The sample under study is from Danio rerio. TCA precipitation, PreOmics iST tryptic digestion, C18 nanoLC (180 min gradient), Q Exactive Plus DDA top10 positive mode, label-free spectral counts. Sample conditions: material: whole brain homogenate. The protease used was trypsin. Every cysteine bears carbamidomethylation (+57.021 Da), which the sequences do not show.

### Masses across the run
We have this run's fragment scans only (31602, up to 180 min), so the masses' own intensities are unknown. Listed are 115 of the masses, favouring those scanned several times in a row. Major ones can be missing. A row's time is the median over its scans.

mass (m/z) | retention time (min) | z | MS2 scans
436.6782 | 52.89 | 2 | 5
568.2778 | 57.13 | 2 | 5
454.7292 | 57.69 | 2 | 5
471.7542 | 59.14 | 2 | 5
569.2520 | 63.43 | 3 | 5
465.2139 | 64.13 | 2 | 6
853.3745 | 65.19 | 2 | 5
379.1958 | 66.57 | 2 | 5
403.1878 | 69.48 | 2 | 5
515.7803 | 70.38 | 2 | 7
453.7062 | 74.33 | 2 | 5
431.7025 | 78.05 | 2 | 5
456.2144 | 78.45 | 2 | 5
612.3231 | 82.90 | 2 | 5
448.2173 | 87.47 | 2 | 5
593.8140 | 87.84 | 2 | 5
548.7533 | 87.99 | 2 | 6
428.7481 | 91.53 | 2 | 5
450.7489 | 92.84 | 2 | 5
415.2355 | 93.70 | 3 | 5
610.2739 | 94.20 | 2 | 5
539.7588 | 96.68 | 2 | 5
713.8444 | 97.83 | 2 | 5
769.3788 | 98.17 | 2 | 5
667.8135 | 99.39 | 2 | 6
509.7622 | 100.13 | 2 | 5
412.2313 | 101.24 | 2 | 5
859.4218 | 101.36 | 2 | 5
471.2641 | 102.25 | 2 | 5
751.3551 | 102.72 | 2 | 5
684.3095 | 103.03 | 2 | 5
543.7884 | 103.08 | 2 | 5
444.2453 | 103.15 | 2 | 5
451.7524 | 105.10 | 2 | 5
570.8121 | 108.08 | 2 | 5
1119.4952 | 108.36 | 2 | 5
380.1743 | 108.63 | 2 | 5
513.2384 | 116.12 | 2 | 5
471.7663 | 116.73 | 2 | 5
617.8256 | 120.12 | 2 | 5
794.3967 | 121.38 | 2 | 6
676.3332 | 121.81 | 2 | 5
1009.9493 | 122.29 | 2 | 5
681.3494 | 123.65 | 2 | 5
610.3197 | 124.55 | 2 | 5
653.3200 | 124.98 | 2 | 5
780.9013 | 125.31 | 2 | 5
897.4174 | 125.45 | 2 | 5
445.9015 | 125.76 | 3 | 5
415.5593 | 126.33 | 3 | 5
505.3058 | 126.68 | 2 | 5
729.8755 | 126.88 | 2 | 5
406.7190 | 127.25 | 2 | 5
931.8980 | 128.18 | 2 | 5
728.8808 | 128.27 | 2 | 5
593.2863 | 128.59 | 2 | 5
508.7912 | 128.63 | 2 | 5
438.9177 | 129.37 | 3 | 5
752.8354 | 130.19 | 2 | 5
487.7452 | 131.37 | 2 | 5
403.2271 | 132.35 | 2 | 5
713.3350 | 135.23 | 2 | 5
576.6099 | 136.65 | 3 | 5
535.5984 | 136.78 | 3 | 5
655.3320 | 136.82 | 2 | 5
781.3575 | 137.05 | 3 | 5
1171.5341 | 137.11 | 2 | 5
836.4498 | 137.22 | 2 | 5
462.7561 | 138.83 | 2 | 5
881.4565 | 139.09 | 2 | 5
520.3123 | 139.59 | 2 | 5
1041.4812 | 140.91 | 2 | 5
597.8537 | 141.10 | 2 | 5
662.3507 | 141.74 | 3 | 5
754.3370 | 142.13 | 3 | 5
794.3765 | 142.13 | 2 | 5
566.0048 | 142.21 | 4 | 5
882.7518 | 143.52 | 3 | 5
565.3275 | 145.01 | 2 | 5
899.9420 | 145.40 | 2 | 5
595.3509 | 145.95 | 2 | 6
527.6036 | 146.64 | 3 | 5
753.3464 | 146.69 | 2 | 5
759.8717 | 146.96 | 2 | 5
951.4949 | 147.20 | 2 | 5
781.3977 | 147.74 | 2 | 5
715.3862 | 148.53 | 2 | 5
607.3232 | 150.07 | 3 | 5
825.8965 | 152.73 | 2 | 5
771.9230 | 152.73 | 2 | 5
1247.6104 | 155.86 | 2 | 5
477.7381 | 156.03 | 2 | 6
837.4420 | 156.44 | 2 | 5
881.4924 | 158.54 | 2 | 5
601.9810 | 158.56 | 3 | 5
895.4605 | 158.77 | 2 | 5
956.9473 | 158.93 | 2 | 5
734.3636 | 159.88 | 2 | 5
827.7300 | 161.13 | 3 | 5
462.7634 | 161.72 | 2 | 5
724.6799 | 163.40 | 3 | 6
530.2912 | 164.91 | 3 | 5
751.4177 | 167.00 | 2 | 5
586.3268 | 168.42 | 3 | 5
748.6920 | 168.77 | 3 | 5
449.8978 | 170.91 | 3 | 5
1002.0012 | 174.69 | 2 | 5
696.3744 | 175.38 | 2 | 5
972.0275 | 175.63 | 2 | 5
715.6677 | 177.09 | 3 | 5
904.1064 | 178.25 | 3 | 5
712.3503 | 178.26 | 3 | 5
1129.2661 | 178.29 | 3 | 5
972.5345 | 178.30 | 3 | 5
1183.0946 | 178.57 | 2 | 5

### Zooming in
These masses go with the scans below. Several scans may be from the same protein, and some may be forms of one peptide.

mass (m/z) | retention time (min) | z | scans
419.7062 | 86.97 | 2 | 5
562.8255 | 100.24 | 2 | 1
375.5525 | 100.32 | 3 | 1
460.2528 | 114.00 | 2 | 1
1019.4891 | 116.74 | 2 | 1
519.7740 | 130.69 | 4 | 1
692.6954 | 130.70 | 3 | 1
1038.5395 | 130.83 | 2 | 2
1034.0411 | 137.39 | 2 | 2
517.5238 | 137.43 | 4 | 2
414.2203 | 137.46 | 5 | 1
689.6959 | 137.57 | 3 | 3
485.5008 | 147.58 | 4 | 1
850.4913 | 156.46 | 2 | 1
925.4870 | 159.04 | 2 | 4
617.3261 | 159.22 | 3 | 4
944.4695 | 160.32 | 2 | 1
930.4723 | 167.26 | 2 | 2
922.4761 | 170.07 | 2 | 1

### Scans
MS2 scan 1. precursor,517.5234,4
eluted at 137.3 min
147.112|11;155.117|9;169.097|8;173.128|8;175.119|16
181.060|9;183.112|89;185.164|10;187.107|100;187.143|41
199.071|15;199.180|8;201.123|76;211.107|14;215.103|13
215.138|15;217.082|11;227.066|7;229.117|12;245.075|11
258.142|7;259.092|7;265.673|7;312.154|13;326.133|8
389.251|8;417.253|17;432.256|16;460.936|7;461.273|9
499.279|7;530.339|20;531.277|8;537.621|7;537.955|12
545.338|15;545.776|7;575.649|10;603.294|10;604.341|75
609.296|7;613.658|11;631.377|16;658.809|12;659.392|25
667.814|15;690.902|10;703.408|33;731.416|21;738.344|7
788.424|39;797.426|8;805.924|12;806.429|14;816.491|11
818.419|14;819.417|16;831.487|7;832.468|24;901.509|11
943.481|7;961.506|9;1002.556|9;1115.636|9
Annotated peaks: y1 147.11 | y3 417.25 | y4 530.34 | y4^2 265.67 | y6 788.42 | y7 901.51 | y8 1002.56 | y9 1115.64 | y11^2 690.90 | y11^3 460.94 | y12^3 499.28 | y13^2 805.92 | y13^3 537.62 | y15^3 613.66 | b2 229.12 | b2-18 211.11 | b3-18 326.13 | a2 201.12 | y11^3+i 461.27 | y13^3+i 537.96 | y13^2+i 806.43
Best match: EVDLDDHKLTLEELNRK
P(correct): 99%
From: a variant or close relative of Sodium/potassium-transporting ATPase subunit alpha (atp1a1a.1, Q9DGL6)

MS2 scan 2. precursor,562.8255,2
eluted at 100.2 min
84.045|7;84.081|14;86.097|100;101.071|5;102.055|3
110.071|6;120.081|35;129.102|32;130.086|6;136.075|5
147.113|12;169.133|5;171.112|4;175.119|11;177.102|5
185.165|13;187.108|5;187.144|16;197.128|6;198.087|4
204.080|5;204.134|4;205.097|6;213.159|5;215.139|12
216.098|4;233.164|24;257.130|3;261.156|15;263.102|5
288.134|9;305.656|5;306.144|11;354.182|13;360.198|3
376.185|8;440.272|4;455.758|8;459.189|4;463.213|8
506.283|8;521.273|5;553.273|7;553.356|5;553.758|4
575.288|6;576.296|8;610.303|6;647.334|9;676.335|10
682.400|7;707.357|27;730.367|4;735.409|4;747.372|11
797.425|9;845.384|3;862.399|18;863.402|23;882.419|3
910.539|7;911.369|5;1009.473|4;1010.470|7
Annotated peaks: y1 147.11 | y3 440.27 | y4 553.36 | y5 682.40 | y6 797.43 | y7^2 455.76 | y8^2 506.28 | b2 215.14 | y1-18 129.10 | y1-17 130.09 | b2-18 197.13 | a2 187.14 | imm E-18 84.05 | imm K-17 84.08 | imm L/I 86.10 | imm E 102.06 | imm H 110.07
Best match: LTLDELHRK
P(correct): 99%
From: a variant or close relative of Sodium/potassium-transporting ATPase subunit alpha (atp1a1a.1, Q9DGL6)
Likely also present: QSIM(+15.99)ALSDGGK/2 at m/z 561.78, with y2 204.13 | b2 216.10 | y3 261.16 | y4 376.19 | y5 463.21 | y6 576.30 | y7 647.33 | b7 747.37 | b8 862.40

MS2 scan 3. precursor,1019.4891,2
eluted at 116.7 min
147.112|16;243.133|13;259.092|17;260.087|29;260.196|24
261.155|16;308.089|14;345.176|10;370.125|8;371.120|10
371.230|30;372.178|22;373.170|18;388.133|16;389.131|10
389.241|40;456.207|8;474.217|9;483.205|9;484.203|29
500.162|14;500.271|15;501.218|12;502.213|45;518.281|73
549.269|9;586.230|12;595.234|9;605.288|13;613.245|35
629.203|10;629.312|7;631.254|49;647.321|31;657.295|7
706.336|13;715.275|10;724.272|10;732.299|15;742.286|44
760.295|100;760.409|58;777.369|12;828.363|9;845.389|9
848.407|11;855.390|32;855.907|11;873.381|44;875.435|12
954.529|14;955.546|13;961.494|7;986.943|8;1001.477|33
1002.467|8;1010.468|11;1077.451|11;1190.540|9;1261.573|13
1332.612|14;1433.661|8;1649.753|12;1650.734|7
Annotated peaks: y1 147.11 | y3 261.16 | y6 605.29 | y7 706.34 | y8 777.37 | y9 848.41 | y10 961.49 | b7 657.30 | b10 1077.45 | b11 1190.54 | b12 1261.57 | b13 1332.61 | b14 1433.66 | b16 1649.75 | precursor-18^2 1010.47
Best match: GVGDGRDQYELAATSEQGGK
P(correct): 90%
From: a variant or close relative of Sodium/potassium-transporting ATPase subunit alpha (atp1a1a.1, Q9DGL6)

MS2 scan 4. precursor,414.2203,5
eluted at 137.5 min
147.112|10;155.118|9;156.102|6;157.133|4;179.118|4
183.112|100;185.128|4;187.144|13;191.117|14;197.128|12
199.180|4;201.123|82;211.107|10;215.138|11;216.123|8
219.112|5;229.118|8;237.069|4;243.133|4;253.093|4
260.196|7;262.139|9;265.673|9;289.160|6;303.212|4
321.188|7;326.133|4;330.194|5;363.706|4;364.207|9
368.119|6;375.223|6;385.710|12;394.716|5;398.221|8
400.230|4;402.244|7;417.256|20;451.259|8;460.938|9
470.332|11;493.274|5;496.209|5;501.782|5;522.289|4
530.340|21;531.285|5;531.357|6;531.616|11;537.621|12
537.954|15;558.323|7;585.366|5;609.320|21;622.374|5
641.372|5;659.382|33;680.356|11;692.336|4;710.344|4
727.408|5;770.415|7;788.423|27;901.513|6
The same neutral mass as scan 1, in a different charge state and at about the same time. Recurring here: that scan's y1, y3, y4, y4^2, y6, y7, y11^3 and y13^3.
Annotated peaks: y1 147.11 | y2 303.21 | y3 417.26 | y4 530.34 | y4^2 265.67 | y5 659.38 | y5^2 330.19 | y6 788.42 | y6^2 394.72 | y7 901.51 | y7^2 451.26 | y8^2 501.78 | y9^2 558.32 | y10^2 622.37 | y11^3 460.94 | y13^3 537.62 | b2 229.12 | y3-17 400.23 | y5-18 641.37 | y5-18^2 321.19 | y6-18 770.42 | y6-18^2 385.71 | y8-17^2 493.27 | b2-18 211.11 | b3-18 326.13 | a2 201.12 | LT-28 internal 187.14 | LT-18 internal 197.13 | LT internal 215.14 | LE internal 243.13 | DH internal 253.09 | DDH internal 368.12 | y13^3+i 537.95
Best match: EVDLDDHKLTLEELNRK
P(correct): 99%
From: a variant or close relative of Sodium/potassium-transporting ATPase subunit alpha (atp1a1a.1, Q9DGL6)

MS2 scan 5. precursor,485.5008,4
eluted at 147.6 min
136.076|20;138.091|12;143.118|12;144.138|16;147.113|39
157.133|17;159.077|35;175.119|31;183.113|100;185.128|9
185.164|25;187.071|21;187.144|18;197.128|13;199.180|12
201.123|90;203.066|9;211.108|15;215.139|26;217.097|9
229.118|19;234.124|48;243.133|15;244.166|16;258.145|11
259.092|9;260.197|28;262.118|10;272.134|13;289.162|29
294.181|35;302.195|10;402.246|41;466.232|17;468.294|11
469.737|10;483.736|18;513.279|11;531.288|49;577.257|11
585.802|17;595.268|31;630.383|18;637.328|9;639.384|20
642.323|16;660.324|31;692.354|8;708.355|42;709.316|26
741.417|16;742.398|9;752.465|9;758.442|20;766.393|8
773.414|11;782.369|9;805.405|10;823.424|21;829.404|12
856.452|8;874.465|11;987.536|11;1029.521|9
Against scan 1, this peptide measures about 128.09 Da lighter. Shared peaks include that scan's b2. Shifted by that mass: that scan's y3 to 289.16 (y2 here), y4 to 402.25 (y3 here), y6 to 660.32 (y5 here), y7 to 773.41 (y6 here), y8 to 874.47 (y7 here).
Annotated peaks: y1 175.12 | y2 289.16 | y3 402.25 | y4 531.29 | y5 660.32 | y6 773.41 | y7 874.47 | b2 229.12 | y2-17 272.13 | y4-18 513.28 | y5-18 642.32 | y7-18 856.45 | b2-18 211.11 | a2 201.12
Best match: EVDLDDHKLTLEELNR
P(correct): 99%
From: a variant or close relative of Sodium/potassium-transporting ATPase subunit alpha (atp1a1a.1, Q9DGL6)

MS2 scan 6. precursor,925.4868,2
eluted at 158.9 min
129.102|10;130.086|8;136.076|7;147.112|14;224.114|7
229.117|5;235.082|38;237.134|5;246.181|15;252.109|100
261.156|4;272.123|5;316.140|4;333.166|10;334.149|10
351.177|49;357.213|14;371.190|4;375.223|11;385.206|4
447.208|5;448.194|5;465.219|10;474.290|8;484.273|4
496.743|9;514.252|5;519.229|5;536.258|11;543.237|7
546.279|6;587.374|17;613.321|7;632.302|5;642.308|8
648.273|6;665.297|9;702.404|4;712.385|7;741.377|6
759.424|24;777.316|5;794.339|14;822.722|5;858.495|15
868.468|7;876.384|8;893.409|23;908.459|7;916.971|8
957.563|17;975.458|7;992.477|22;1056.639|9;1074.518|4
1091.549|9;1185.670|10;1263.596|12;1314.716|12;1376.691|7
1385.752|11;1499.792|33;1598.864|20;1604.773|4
Annotated peaks: y1 147.11 | y2 246.18 | y3 375.22 | y4 474.29 | y5 587.37 | y6 702.40 | y7 759.42 | y8 858.50 | y9 957.56 | y10 1056.64 | y11 1185.67 | y12 1314.72 | y13 1385.75 | y14 1499.79 | y15 1598.86 | y16^2 868.47 | b2 252.11 | b3 351.18 | b4 465.22 | b5 536.26 | b6 665.30 | b7 794.34 | b8 893.41 | b8^2 447.21 | b9 992.48 | b9^2 496.74 | b10 1091.55 | b10^2 546.28 | b12 1263.60 | b12^2 632.30 | b13 1376.69 | b15 1604.77 | y1-18 129.10 | y1-17 130.09 | y3-18 357.21 | b2-17 235.08 | b3-18 333.17 | b3-17 334.15 | b4-17 448.19 | b5-17 519.23 | b6-17 648.27 | b7-17 777.32 | b8-17 876.38 | b9-17 975.46 | b10-17 1074.52 | a2 224.11 | precursor-17^2 916.97 | EV internal 229.12 | HV internal 237.13 | VGD internal 272.12 | VVGD internal 371.19 | VGDL internal 385.21
Best match: NHVNAEEVVVGDLVEVK
P(correct): 99%
From: a variant or close relative of Sodium/potassium-transporting ATPase subunit alpha (atp1a1a.1, Q9DGL6)

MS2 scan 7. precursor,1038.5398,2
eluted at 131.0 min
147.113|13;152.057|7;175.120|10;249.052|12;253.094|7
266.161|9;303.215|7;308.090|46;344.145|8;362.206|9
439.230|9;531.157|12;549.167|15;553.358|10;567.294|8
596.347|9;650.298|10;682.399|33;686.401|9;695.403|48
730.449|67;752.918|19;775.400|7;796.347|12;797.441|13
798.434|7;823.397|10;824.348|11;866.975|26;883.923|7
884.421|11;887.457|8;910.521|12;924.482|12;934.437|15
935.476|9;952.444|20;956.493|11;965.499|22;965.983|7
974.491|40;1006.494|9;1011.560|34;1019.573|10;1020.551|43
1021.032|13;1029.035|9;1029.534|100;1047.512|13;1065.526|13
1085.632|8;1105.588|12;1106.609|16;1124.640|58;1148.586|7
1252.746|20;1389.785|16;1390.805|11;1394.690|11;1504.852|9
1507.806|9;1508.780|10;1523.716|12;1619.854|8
Compared with scan 2, this peptide measures about 951.43 Da heavier. Recurring here: scan 2's y1, y4, y5 and y6.
Annotated peaks: y1 147.11 | y2 303.22 | y4 553.36 | y5 682.40 | y6 797.44 | y7 910.52 | y8 1011.56 | y9 1124.64 | y10 1252.75 | y11 1389.79 | y11^2 695.40 | y12 1504.85 | y12^2 752.92 | y13 1619.85 | y14^2 866.98 | y15^2 924.48 | b3 344.15 | b7 824.35 | b8 952.44 | b9 1065.53 | b12 1394.69 | b13 1523.72 | b16^2 965.50 | y11-18^2 686.40 | b8-18 934.44 | b9-18 1047.51 | b16-18^2 956.49 | a7 796.35 | precursor-18^2 1029.53 | DH internal 253.09 | HK internal 266.16
Best match: EVDLDDHKLTLDELHRK
P(correct): 99%
From: a variant or close relative of Sodium/potassium-transporting ATPase subunit alpha (atp1a1a.1, Q9DGL6)

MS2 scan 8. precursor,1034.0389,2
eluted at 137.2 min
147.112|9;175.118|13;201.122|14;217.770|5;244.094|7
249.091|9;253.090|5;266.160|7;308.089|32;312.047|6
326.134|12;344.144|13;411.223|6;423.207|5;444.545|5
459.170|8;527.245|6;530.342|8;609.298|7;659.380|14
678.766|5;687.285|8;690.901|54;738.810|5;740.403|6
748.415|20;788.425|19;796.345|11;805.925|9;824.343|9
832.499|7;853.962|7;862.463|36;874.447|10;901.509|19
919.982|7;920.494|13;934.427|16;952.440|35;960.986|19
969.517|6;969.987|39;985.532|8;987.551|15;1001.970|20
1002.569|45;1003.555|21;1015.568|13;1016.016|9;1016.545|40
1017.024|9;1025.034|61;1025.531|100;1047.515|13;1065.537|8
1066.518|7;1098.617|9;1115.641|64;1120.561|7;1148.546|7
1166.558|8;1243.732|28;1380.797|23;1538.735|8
Same neutral mass as scan 1, in a different charge state and at about the same time. Recurring here: that scan's y1, y4, y6, y7, y8, y9, y11^2 and y13^2.
Annotated peaks: y1 147.11 | y4 530.34 | y5 659.38 | y6 788.43 | y7 901.51 | y8 1002.57 | y9 1115.64 | y10 1243.73 | y11 1380.80 | y11^2 690.90 | y12^2 748.42 | y13^2 805.93 | y14^2 862.46 | y15^2 919.98 | y16^2 969.52 | b3 344.14 | b6 687.29 | b7 824.34 | b8 952.44 | b9 1065.54 | b10 1166.56 | b16^2 960.99 | y8-17 985.53 | y9-17 1098.62 | y14-17^2 853.96 | b3-18 326.13 | b8-18 934.43 | b9-18 1047.52 | b10-18 1148.55 | a2 201.12 | a7 796.35 | precursor-18^2 1025.03 | precursor-17^2 1025.53 | HK internal 266.16 | DLDD internal 459.17
Best match: EVDLDDHKLTLEELNRK
P(correct): 99%
From: a variant or close relative of Sodium/potassium-transporting ATPase subunit alpha (atp1a1a.1, Q9DGL6)

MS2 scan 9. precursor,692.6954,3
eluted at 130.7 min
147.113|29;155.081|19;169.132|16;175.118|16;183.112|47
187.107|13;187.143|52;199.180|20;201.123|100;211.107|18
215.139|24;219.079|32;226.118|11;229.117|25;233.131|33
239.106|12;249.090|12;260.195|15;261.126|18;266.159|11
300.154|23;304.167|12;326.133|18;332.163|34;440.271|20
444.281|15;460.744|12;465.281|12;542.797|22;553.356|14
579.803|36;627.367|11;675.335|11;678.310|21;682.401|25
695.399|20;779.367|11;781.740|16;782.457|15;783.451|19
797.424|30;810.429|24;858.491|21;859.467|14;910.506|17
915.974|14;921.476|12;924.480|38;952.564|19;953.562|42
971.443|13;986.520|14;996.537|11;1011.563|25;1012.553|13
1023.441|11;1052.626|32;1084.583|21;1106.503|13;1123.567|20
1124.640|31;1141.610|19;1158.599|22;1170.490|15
The same neutral mass as scan 7, in a different charge state and at about the same time. The peaks in common include that scan's y4, y5, y6, y7, y8, y9, y11^2 and y15^2.
Annotated peaks: y1 147.11 | y3 440.27 | y4 553.36 | y5 682.40 | y6 797.42 | y7 910.51 | y8 1011.56 | y9 1124.64 | y11^2 695.40 | y13^2 810.43 | y15^2 924.48 | b2 229.12 | y15-17^2 915.97 | b2-18 211.11 | b3-18 326.13 | a2 201.12
Best match: EVDLDDHKLTLDELHRK
P(correct): 99%
From: a variant or close relative of Sodium/potassium-transporting ATPase subunit alpha (atp1a1a.1, Q9DGL6)

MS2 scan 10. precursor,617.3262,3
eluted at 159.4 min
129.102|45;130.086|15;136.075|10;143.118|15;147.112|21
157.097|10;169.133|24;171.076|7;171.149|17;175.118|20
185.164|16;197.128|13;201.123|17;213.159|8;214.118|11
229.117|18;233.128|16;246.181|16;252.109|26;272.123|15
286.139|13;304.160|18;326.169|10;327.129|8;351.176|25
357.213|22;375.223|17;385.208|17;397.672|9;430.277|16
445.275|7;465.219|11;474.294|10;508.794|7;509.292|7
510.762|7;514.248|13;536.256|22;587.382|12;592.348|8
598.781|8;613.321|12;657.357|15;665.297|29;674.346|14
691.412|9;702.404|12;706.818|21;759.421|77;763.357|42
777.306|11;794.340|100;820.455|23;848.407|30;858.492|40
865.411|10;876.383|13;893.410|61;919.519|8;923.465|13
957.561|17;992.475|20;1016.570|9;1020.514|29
The same neutral mass as scan 6, in a different charge state. The peaks in common include scan 6's y1, y2, y3, y4, y6, y7, y8 and y9.
Annotated peaks: y1 147.11 | y2 246.18 | y3 375.22 | y4 474.29 | y6 702.40 | y7 759.42 | y8 858.49 | y9 957.56 | b2 252.11 | b3 351.18 | b4 465.22 | b5 536.26 | b6 665.30 | b7 794.34 | b7^2 397.67 | b8 893.41 | b9 992.48 | y1-18 129.10 | y1-17 130.09 | y3-18 357.21 | b8-17 876.38 | a8 865.41 | VG internal 157.10 | LV-28 internal 185.16 | EV-28 internal 201.12 | LV internal 213.16 | VN internal 214.12 | EV internal 229.12 | VGD internal 272.12 | GDL internal 286.14 | VGDL internal 385.21
Best match: NHVNAEEVVVGDLVEVK
P(correct): 99%
From: a variant or close relative of Sodium/potassium-transporting ATPase subunit alpha (atp1a1a.1, Q9DGL6)

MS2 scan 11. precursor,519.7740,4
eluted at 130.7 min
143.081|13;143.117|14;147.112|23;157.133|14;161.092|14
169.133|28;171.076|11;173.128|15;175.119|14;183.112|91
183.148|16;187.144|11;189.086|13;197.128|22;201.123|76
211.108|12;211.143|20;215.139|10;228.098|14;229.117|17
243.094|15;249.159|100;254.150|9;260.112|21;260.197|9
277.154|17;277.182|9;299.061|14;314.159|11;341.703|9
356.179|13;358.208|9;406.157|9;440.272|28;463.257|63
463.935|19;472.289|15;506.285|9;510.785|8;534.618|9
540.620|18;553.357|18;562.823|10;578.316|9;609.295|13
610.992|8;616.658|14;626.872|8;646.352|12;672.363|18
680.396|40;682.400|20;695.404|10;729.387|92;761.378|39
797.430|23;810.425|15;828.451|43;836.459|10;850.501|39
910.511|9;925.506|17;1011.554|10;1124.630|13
The same neutral mass as scan 7, in a different charge state and at about the same time. The peaks in common include that scan's y1, y4, y5, y6, y7, y8, y9 and y11^2.
Annotated peaks: y1 147.11 | y3 440.27 | y4 553.36 | y4^2 277.18 | y5 682.40 | y5^2 341.70 | y6 797.43 | y7 910.51 | y8 1011.55 | y8^2 506.29 | y9 1124.63 | y9^2 562.82 | y10^2 626.87 | y11^2 695.40 | y11^3 463.94 | y13^2 810.43 | y13^3 540.62 | y14^3 578.32 | y15^3 616.66 | b2 229.12 | b2-18 211.11 | a2 201.12
Best match: EVDLDDHKLTLDELHRK
P(correct): 99%
From: a variant or close relative of Sodium/potassium-transporting ATPase subunit alpha (atp1a1a.1, Q9DGL6)
Likely also present: IPVGPETLGR/2 at m/z 519.80, with y1 175.12 | b2 211.14 | y6 672.36 | y7 729.39 | y8 828.45 | y9 925.51

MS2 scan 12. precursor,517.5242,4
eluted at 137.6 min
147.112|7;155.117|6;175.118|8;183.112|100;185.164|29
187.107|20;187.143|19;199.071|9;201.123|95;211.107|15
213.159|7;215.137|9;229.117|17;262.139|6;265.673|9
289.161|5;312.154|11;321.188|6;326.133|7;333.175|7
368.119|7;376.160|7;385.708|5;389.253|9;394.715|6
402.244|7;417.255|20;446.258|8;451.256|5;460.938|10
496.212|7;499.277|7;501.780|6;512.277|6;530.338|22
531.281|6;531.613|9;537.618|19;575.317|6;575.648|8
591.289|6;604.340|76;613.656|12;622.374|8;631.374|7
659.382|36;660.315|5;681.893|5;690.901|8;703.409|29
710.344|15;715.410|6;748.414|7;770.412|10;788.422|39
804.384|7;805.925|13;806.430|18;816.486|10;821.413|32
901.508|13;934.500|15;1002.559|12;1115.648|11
The same neutral mass as scan 4, in a different charge state and at about the same time. Shared peaks include scan 4's y6, y6^2, y7, y7^2, y8^2, y10^2, y11^3 and y13^3.
Annotated peaks: y1 147.11 | y3 417.26 | y4 530.34 | y4^2 265.67 | y5 659.38 | y6 788.42 | y6^2 394.72 | y7 901.51 | y7^2 451.26 | y8 1002.56 | y8^2 501.78 | y9 1115.65 | y10^2 622.37 | y11^2 690.90 | y11^3 460.94 | y12^2 748.41 | y12^3 499.28 | y13^2 805.93 | y13^3 537.62 | y14^3 575.32 | y15^3 613.66 | b2 229.12 | y5-18^2 321.19 | y6-18 770.41 | y6-18^2 385.71 | y11-18^2 681.89 | b2-18 211.11 | b3-18 326.13 | a2 201.12 | LT-28 internal 187.14 | LT internal 215.14 | DDH internal 368.12 | DDHK internal 496.21 | y14^3+i 575.65 | y13^2+i 806.43
Best match: EVDLDDHKLTLEELNRK
P(correct): 99%
From: a variant or close relative of Sodium/potassium-transporting ATPase subunit alpha (atp1a1a.1, Q9DGL6)
Likely also present: VLNNFLADK/2 at m/z 517.29, with b2 213.16 | y2 262.14 | y3 333.18 | y4 446.26 | y7 821.41 | y8 934.50

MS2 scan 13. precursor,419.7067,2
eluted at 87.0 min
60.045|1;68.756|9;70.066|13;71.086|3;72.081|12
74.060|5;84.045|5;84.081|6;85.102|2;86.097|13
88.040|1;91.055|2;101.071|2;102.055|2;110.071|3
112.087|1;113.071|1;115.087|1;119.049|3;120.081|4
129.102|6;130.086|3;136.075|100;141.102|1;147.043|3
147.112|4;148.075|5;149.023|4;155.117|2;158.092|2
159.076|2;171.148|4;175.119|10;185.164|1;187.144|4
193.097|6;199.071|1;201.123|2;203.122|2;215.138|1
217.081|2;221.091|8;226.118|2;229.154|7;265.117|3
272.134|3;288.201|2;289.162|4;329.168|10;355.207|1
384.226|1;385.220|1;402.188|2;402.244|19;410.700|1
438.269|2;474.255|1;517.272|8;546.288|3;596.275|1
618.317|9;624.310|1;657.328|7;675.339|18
Annotated peaks: y1 175.12 | y2 289.16 | y3 402.24 | y4 517.27 | y5 618.32 | y6 675.34 | b2 221.09 | y1-17 158.09 | y2-17 272.13 | y3-17 385.22 | y6-18 657.33 | y6-18^2 329.17 | a2 193.10 | precursor-18^2 410.70 | GT internal 159.08 | TD-18 internal 199.07 | TD internal 217.08 | imm T 74.06 | imm L/I 86.10 | imm D 88.04 | imm R-17 112.09 | imm Y 136.08
Best match: YGTDLNR
P(correct): 99%
From: a variant or close relative of Sodium/potassium-transporting ATPase subunit alpha (atp1a1a.1, Q9DGL6)

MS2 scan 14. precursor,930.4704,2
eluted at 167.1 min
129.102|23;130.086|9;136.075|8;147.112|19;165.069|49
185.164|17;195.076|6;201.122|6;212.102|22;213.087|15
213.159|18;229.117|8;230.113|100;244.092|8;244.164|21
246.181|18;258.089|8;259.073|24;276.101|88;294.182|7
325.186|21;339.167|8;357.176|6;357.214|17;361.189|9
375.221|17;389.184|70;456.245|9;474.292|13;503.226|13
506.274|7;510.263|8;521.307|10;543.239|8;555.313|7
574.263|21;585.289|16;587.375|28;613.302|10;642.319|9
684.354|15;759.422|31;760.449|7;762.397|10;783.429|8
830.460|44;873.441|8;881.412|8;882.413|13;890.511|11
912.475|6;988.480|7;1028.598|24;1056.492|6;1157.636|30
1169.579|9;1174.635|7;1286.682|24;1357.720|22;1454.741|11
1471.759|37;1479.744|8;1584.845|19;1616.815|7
Annotated peaks: y1 147.11 | y2 246.18 | y3 375.22 | y4 474.29 | y5 587.38 | y7 759.42 | y8 830.46 | y10 1028.60 | y11 1157.64 | y12 1286.68 | y13 1357.72 | y14 1471.76 | y15 1584.85 | b2 276.10 | b3 389.18 | b4 503.23 | b5 574.26 | y1-18 129.10 | y1-17 130.09 | y3-18 357.21 | y14-17 1454.74 | b2-64 212.10 | b2-18 258.09 | b2-17 259.07 | b3-64 325.19 | b5-64 510.26 | a3 361.19 | LV-28 internal 185.16 | EV-28 internal 201.12 | LV internal 213.16 | EV internal 229.12 | AGD internal 244.09 | AGDL internal 357.18
Best match: M(+15.99)QINAEEVVAGDLVEVK
P(correct): 90%
From: a variant or close relative of Sodium/potassium-transporting ATPase subunit alpha (atp1a1a.1, Q9DGL6)

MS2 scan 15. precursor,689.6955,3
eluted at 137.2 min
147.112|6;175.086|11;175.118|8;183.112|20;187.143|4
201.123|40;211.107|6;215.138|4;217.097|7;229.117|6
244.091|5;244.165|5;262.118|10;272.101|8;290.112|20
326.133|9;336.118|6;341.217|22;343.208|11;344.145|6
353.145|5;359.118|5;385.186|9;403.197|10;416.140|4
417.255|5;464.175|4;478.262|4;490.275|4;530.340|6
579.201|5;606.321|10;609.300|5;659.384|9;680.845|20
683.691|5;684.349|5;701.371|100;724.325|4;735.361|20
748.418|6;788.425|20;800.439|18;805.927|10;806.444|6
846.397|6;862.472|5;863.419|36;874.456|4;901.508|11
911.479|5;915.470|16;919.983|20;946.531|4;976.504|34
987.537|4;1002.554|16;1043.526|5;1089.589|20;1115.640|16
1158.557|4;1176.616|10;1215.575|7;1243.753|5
Same neutral mass as scan 1, at another charge and at about the same time. Shared peaks include that scan's y1, y3, y4, y6, y7, y8, y9 and y13^2.
Annotated peaks: y1 147.11 | y3 417.26 | y4 530.34 | y5 659.38 | y6 788.43 | y7 901.51 | y8 1002.55 | y9 1115.64 | y12^2 748.42 | y13^2 805.93 | y14^2 862.47 | y15^2 919.98 | b2 229.12 | b3 344.15 | y15-17^2 911.48 | b2-18 211.11 | b3-18 326.13 | a2 201.12 | precursor-18^3 683.69
Best match: EVDLDDHKLTLEELNRK
P(correct): 99%
From: a variant or close relative of Sodium/potassium-transporting ATPase subunit alpha (atp1a1a.1, Q9DGL6)

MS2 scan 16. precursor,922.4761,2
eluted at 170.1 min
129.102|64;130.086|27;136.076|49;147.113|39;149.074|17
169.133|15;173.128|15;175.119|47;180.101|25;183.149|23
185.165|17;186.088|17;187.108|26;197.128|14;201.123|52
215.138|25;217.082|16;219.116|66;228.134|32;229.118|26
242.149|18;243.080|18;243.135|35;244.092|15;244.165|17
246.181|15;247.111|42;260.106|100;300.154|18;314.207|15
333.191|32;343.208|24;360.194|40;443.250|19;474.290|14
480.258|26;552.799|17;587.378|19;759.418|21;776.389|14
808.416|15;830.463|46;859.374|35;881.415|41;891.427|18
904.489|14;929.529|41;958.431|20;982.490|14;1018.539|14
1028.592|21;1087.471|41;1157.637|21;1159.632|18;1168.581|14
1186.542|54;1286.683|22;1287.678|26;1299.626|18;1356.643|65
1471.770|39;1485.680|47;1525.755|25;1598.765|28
Relative to scan 14, the neutral mass is about 15.99 Da lighter. Recurring here: that scan's y4, y5, y7, y8, y10, y11, y12 and y14. Shifted by that mass: scan 14's b2 to 260.11.
Annotated peaks: y1 147.11 | y2 246.18 | y4 474.29 | y5 587.38 | y7 759.42 | y8 830.46 | y9 929.53 | y10 1028.59 | y11 1157.64 | y12 1286.68 | y14 1471.77 | b2 260.11 | b15 1598.77 | y1-18 129.10 | y1-17 130.09 | b2-17 243.08 | VAG internal 228.13 | AGD internal 244.09 | y12+i 1287.68
Best match: MQINAEEVVAGDLVEVK
P(correct): 99%
From: a variant or close relative of Sodium/potassium-transporting ATPase subunit alpha (atp1a1a.1, Q9DGL6)

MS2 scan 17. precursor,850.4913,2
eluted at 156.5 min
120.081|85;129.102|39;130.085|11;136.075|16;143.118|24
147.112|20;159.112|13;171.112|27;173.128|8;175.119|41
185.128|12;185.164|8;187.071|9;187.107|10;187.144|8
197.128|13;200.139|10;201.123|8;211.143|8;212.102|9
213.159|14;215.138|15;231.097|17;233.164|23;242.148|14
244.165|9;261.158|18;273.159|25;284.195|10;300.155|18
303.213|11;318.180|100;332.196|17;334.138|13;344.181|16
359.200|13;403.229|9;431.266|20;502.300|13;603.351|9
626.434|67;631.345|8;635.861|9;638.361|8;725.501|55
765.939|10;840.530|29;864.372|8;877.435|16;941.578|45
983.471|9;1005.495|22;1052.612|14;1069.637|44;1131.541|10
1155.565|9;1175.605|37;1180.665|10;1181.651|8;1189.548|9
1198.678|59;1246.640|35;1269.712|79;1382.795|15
Annotated peaks: y1 175.12 | y2 303.21 | y5 626.43 | y6 725.50 | y7 840.53 | y8 941.58 | y9 1069.64 | y10 1198.68 | y11 1269.71 | y12 1382.80 | b2 171.11 | b3 318.18 | b4 431.27 | b5 502.30 | b6 631.35 | y9-17 1052.61 | y10-18 1180.67 | y10-17 1181.65 | a2 143.12 | a6 603.35 | LA internal 185.13 | VP internal 197.13 | PI internal 211.14 | FL-28 internal 233.16 | FL internal 261.16 | FLA internal 332.20 | imm F 120.08
Best match: AVFLAEQTDVPILKR
P(correct): 99%
From: a variant or close relative of Sodium/potassium-transporting ATPase subunit alpha (atp1a1a.1, Q9DGL6)

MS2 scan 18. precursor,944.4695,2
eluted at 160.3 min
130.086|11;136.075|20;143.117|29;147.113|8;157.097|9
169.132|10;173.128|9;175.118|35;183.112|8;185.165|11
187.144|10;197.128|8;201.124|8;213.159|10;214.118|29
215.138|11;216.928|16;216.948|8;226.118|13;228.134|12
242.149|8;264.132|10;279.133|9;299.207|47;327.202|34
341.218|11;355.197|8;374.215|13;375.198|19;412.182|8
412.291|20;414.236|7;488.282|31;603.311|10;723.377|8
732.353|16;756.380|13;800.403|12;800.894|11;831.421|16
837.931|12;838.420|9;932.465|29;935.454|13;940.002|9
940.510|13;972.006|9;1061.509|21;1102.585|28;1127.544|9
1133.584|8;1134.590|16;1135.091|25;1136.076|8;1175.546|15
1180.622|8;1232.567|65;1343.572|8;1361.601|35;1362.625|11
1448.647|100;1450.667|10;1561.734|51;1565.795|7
Annotated peaks: y1 175.12 | y3 375.20 | y4 488.28 | y5 603.31 | y6 732.35 | y7 831.42 | y8 932.47 | y9 1061.51 | y10 1175.55 | y11 1232.57 | y12 1361.60 | y13 1448.65 | y14 1561.73 | b2 157.10 | b3 214.12 | b4 327.20 | a4 299.21 | precursor-18^2 935.45 | IS-28 internal 173.13 | IS-18 internal 183.11 | IS internal 201.12
Best match: GVGIISEGNETVEDIAER
P(correct): 99%
From: a variant or close relative of Sodium/potassium-transporting ATPase subunit alpha (atp1a1a.1, Q9DGL6)

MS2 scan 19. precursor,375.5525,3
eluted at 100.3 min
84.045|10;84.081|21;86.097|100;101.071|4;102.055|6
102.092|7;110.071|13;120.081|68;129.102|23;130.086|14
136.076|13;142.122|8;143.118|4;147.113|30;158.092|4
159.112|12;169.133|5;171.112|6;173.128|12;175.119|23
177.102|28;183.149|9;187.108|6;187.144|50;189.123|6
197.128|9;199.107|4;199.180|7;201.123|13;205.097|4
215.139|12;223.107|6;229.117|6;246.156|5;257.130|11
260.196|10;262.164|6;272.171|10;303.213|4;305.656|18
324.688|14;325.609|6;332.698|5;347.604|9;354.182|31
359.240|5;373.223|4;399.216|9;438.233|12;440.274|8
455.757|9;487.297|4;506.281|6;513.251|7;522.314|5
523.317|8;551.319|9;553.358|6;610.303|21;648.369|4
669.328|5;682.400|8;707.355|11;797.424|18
The same neutral mass as scan 2, in a different charge state and at about the same time. The peaks in common include that scan's b2, y1, y3, y4, y5, y6, y7^2 and y8^2.
Annotated peaks: y1 147.11 | y2 303.21 | y3 440.27 | y4 553.36 | y5 682.40 | y6 797.42 | y6^2 399.22 | y7^2 455.76 | y8^2 506.28 | b2 215.14 | y1-18 129.10 | y1-17 130.09 | y5-18^2 332.70 | b2-18 197.13 | a2 187.14 | imm E-18 84.05 | imm K-17 84.08 | imm L/I 86.10 | imm E 102.06 | imm H 110.07
Best match: LTLDELHRK
P(correct): 99%
From: a variant or close relative of Sodium/potassium-transporting ATPase subunit alpha (atp1a1a.1, Q9DGL6)

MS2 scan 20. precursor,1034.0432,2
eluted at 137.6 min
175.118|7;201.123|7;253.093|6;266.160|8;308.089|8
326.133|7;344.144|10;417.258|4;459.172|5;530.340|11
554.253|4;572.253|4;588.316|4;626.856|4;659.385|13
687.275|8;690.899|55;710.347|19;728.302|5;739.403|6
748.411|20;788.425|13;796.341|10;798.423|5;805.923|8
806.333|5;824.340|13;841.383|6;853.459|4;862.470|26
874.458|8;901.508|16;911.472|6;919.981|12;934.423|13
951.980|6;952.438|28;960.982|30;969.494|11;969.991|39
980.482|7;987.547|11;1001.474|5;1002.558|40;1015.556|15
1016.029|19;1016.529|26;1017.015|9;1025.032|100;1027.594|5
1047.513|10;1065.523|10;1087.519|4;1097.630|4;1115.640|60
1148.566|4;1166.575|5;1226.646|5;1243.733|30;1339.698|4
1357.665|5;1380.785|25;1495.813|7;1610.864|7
The same neutral mass as scan 12, in a different charge state and at about the same time. The peaks in common include scan 12's y5, y6, y7, y8, y9, y11^2, y12^2 and y13^2.
Annotated peaks: y3 417.26 | y4 530.34 | y5 659.39 | y6 788.43 | y7 901.51 | y8 1002.56 | y9 1115.64 | y10 1243.73 | y11 1380.79 | y11^2 690.90 | y12 1495.81 | y12^2 748.41 | y13 1610.86 | y13^2 805.92 | y14^2 862.47 | y15^2 919.98 | b3 344.14 | b5 572.25 | b6 687.28 | b7 824.34 | b8 952.44 | b9 1065.52 | b10 1166.58 | b16^2 960.98 | y9-18 1097.63 | y12-18^2 739.40 | y14-18^2 853.46 | y15-17^2 911.47 | b3-18 326.13 | b5-18 554.25 | b7-18 806.33 | b8-18 934.42 | b9-18 1047.51 | b10-18 1148.57 | b16-18^2 951.98 | a2 201.12 | a7 796.34 | precursor-18^2 1025.03 | DH internal 253.09 | HK internal 266.16 | DLDD internal 459.17
Best match: EVDLDDHKLTLEELNRK
P(correct): 99%
From: a variant or close relative of Sodium/potassium-transporting ATPase subunit alpha (atp1a1a.1, Q9DGL6)

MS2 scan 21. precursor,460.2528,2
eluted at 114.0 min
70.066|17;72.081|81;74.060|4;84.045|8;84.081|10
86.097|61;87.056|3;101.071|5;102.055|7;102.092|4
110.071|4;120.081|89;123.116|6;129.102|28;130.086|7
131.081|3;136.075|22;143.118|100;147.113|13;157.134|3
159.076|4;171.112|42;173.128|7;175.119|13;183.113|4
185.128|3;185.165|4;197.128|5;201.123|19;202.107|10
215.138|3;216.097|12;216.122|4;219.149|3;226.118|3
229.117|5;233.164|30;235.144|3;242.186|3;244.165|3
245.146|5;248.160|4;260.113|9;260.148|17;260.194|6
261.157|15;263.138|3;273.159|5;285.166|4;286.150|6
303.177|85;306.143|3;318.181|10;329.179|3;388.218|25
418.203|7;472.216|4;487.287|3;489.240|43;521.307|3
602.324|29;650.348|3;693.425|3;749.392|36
Annotated peaks: y1 175.12 | y2 303.18 | y3 418.20 | y4 489.24 | y5 602.32 | y6 749.39 | b2 171.11 | b3 318.18 | y2-18 285.17 | y2-17 286.15 | y4-17 472.22 | a2 143.12 | LA-28 internal 157.13 | LA internal 185.13 | FL-28 internal 233.16 | FL internal 261.16 | imm V 72.08 | imm Q-17 84.05 | imm L/I 86.10 | imm Q 101.07 | imm F 120.08
Best match: AVFLADQR
P(correct): 99%
From: a variant or close relative of Sodium/potassium-transporting ATPase subunit alpha (atp1a1a.1, Q9DGL6)

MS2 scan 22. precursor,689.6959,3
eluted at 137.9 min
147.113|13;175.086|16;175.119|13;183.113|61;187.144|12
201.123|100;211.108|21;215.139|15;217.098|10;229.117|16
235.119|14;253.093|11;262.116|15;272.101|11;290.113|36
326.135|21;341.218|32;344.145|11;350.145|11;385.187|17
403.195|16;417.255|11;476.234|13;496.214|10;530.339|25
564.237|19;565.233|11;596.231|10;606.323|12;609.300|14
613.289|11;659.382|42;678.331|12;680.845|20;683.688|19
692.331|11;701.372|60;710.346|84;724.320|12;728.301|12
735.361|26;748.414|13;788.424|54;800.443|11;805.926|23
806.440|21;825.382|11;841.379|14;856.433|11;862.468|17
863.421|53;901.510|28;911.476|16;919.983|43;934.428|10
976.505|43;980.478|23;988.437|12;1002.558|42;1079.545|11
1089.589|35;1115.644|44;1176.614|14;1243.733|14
Same neutral mass as scan 4, in a different charge state and at about the same time. The peaks in common include scan 4's b2, y1, y3, y4, y5, y6 and y7.
Annotated peaks: y1 147.11 | y3 417.26 | y4 530.34 | y5 659.38 | y6 788.42 | y7 901.51 | y8 1002.56 | y9 1115.64 | y10 1243.73 | y12^2 748.41 | y13^2 805.93 | y14^2 862.47 | y15^2 919.98 | b2 229.12 | b3 344.15 | y15-17^2 911.48 | b2-18 211.11 | b3-18 326.14 | b8-18 934.43 | a2 201.12 | precursor-18^3 683.69 | DDHK internal 496.21
Best match: EVDLDDHKLTLEELNRK
P(correct): 99%
From: a variant or close relative of Sodium/potassium-transporting ATPase subunit alpha (atp1a1a.1, Q9DGL6)

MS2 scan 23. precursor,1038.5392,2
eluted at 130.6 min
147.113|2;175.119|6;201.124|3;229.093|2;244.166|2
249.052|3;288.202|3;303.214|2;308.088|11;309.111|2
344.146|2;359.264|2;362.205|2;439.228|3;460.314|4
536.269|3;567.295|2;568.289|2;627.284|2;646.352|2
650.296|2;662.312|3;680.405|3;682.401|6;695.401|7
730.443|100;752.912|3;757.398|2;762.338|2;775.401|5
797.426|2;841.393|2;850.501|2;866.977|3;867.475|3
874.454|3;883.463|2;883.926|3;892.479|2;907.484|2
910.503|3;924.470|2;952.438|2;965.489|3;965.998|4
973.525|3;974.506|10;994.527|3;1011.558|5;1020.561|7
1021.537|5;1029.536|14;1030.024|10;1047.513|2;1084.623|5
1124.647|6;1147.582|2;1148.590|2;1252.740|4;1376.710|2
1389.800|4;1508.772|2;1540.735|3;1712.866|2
The same neutral mass as scan 9, at another charge and at about the same time. Recurring here: scan 9's y1, y5, y6, y7, y8, y9 and y11^2.
Annotated peaks: y1 147.11 | y2 303.21 | y5 682.40 | y6 797.43 | y7 910.50 | y8 1011.56 | y9 1124.65 | y10 1252.74 | y11 1389.80 | y11^2 695.40 | y12^2 752.91 | y14^2 866.98 | b3 344.15 | b8 952.44 | b16^2 965.49 | y8-17 994.53 | b9-18 1047.51 | a2 201.12 | precursor-18^2 1029.54 | precursor-17^2 1030.02 | y14^2+i 867.48 | b16^2+i 966.00
Best match: EVDLDDHKLTLDELHRK
P(correct): 99%
From: a variant or close relative of Sodium/potassium-transporting ATPase subunit alpha (atp1a1a.1, Q9DGL6)

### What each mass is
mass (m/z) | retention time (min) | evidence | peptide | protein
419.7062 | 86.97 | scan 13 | YGTDLNR | a variant or close relative of atp1a1a.1
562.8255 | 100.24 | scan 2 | LTLDELHRK | a variant or close relative of atp1a1a.1
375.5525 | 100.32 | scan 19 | LTLDELHRK | a variant or close relative of atp1a1a.1
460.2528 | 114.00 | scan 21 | AVFLADQR | a variant or close relative of atp1a1a.1
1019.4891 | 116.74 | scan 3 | GVGDGRDQYELAATSEQGGK | a variant or close relative of atp1a1a.1
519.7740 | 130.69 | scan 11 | EVDLDDHKLTLDELHRK | a variant or close relative of atp1a1a.1
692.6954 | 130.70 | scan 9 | EVDLDDHKLTLDELHRK | a variant or close relative of atp1a1a.1
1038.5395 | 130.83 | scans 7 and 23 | EVDLDDHKLTLDELHRK | a variant or close relative of atp1a1a.1
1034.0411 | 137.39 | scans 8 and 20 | EVDLDDHKLTLEELNRK | a variant or close relative of atp1a1a.1
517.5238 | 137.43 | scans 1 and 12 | EVDLDDHKLTLEELNRK | a variant or close relative of atp1a1a.1
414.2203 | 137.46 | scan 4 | EVDLDDHKLTLEELNRK | a variant or close relative of atp1a1a.1
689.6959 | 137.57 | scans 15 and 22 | EVDLDDHKLTLEELNRK | a variant or close relative of atp1a1a.1
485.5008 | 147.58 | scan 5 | EVDLDDHKLTLEELNR | a variant or close relative of atp1a1a.1
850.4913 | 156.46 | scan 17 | AVFLAEQTDVPILKR | a variant or close relative of atp1a1a.1
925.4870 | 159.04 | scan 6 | NHVNAEEVVVGDLVEVK | a variant or close relative of atp1a1a.1
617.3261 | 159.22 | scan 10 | NHVNAEEVVVGDLVEVK | a variant or close relative of atp1a1a.1
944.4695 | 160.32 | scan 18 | GVGIISEGNETVEDIAER | a variant or close relative of atp1a1a.1
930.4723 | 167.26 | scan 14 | M(+15.99)QINAEEVVAGDLVEVK | a variant or close relative of atp1a1a.1
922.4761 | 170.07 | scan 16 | MQINAEEVVAGDLVEVK | a variant or close relative of atp1a1a.1

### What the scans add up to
- Scans 1, 2, 3, 4, 5, 6, 7, 8, 9, 10, 11, 12, 13, 14, 15, 16, 17, 18, 19, 20, 21, 22 and 23: 11 peptides of Sodium/potassium-transporting ATPase subunit alpha (atp1a1a.1, Q9DGL6) or of its close relatives.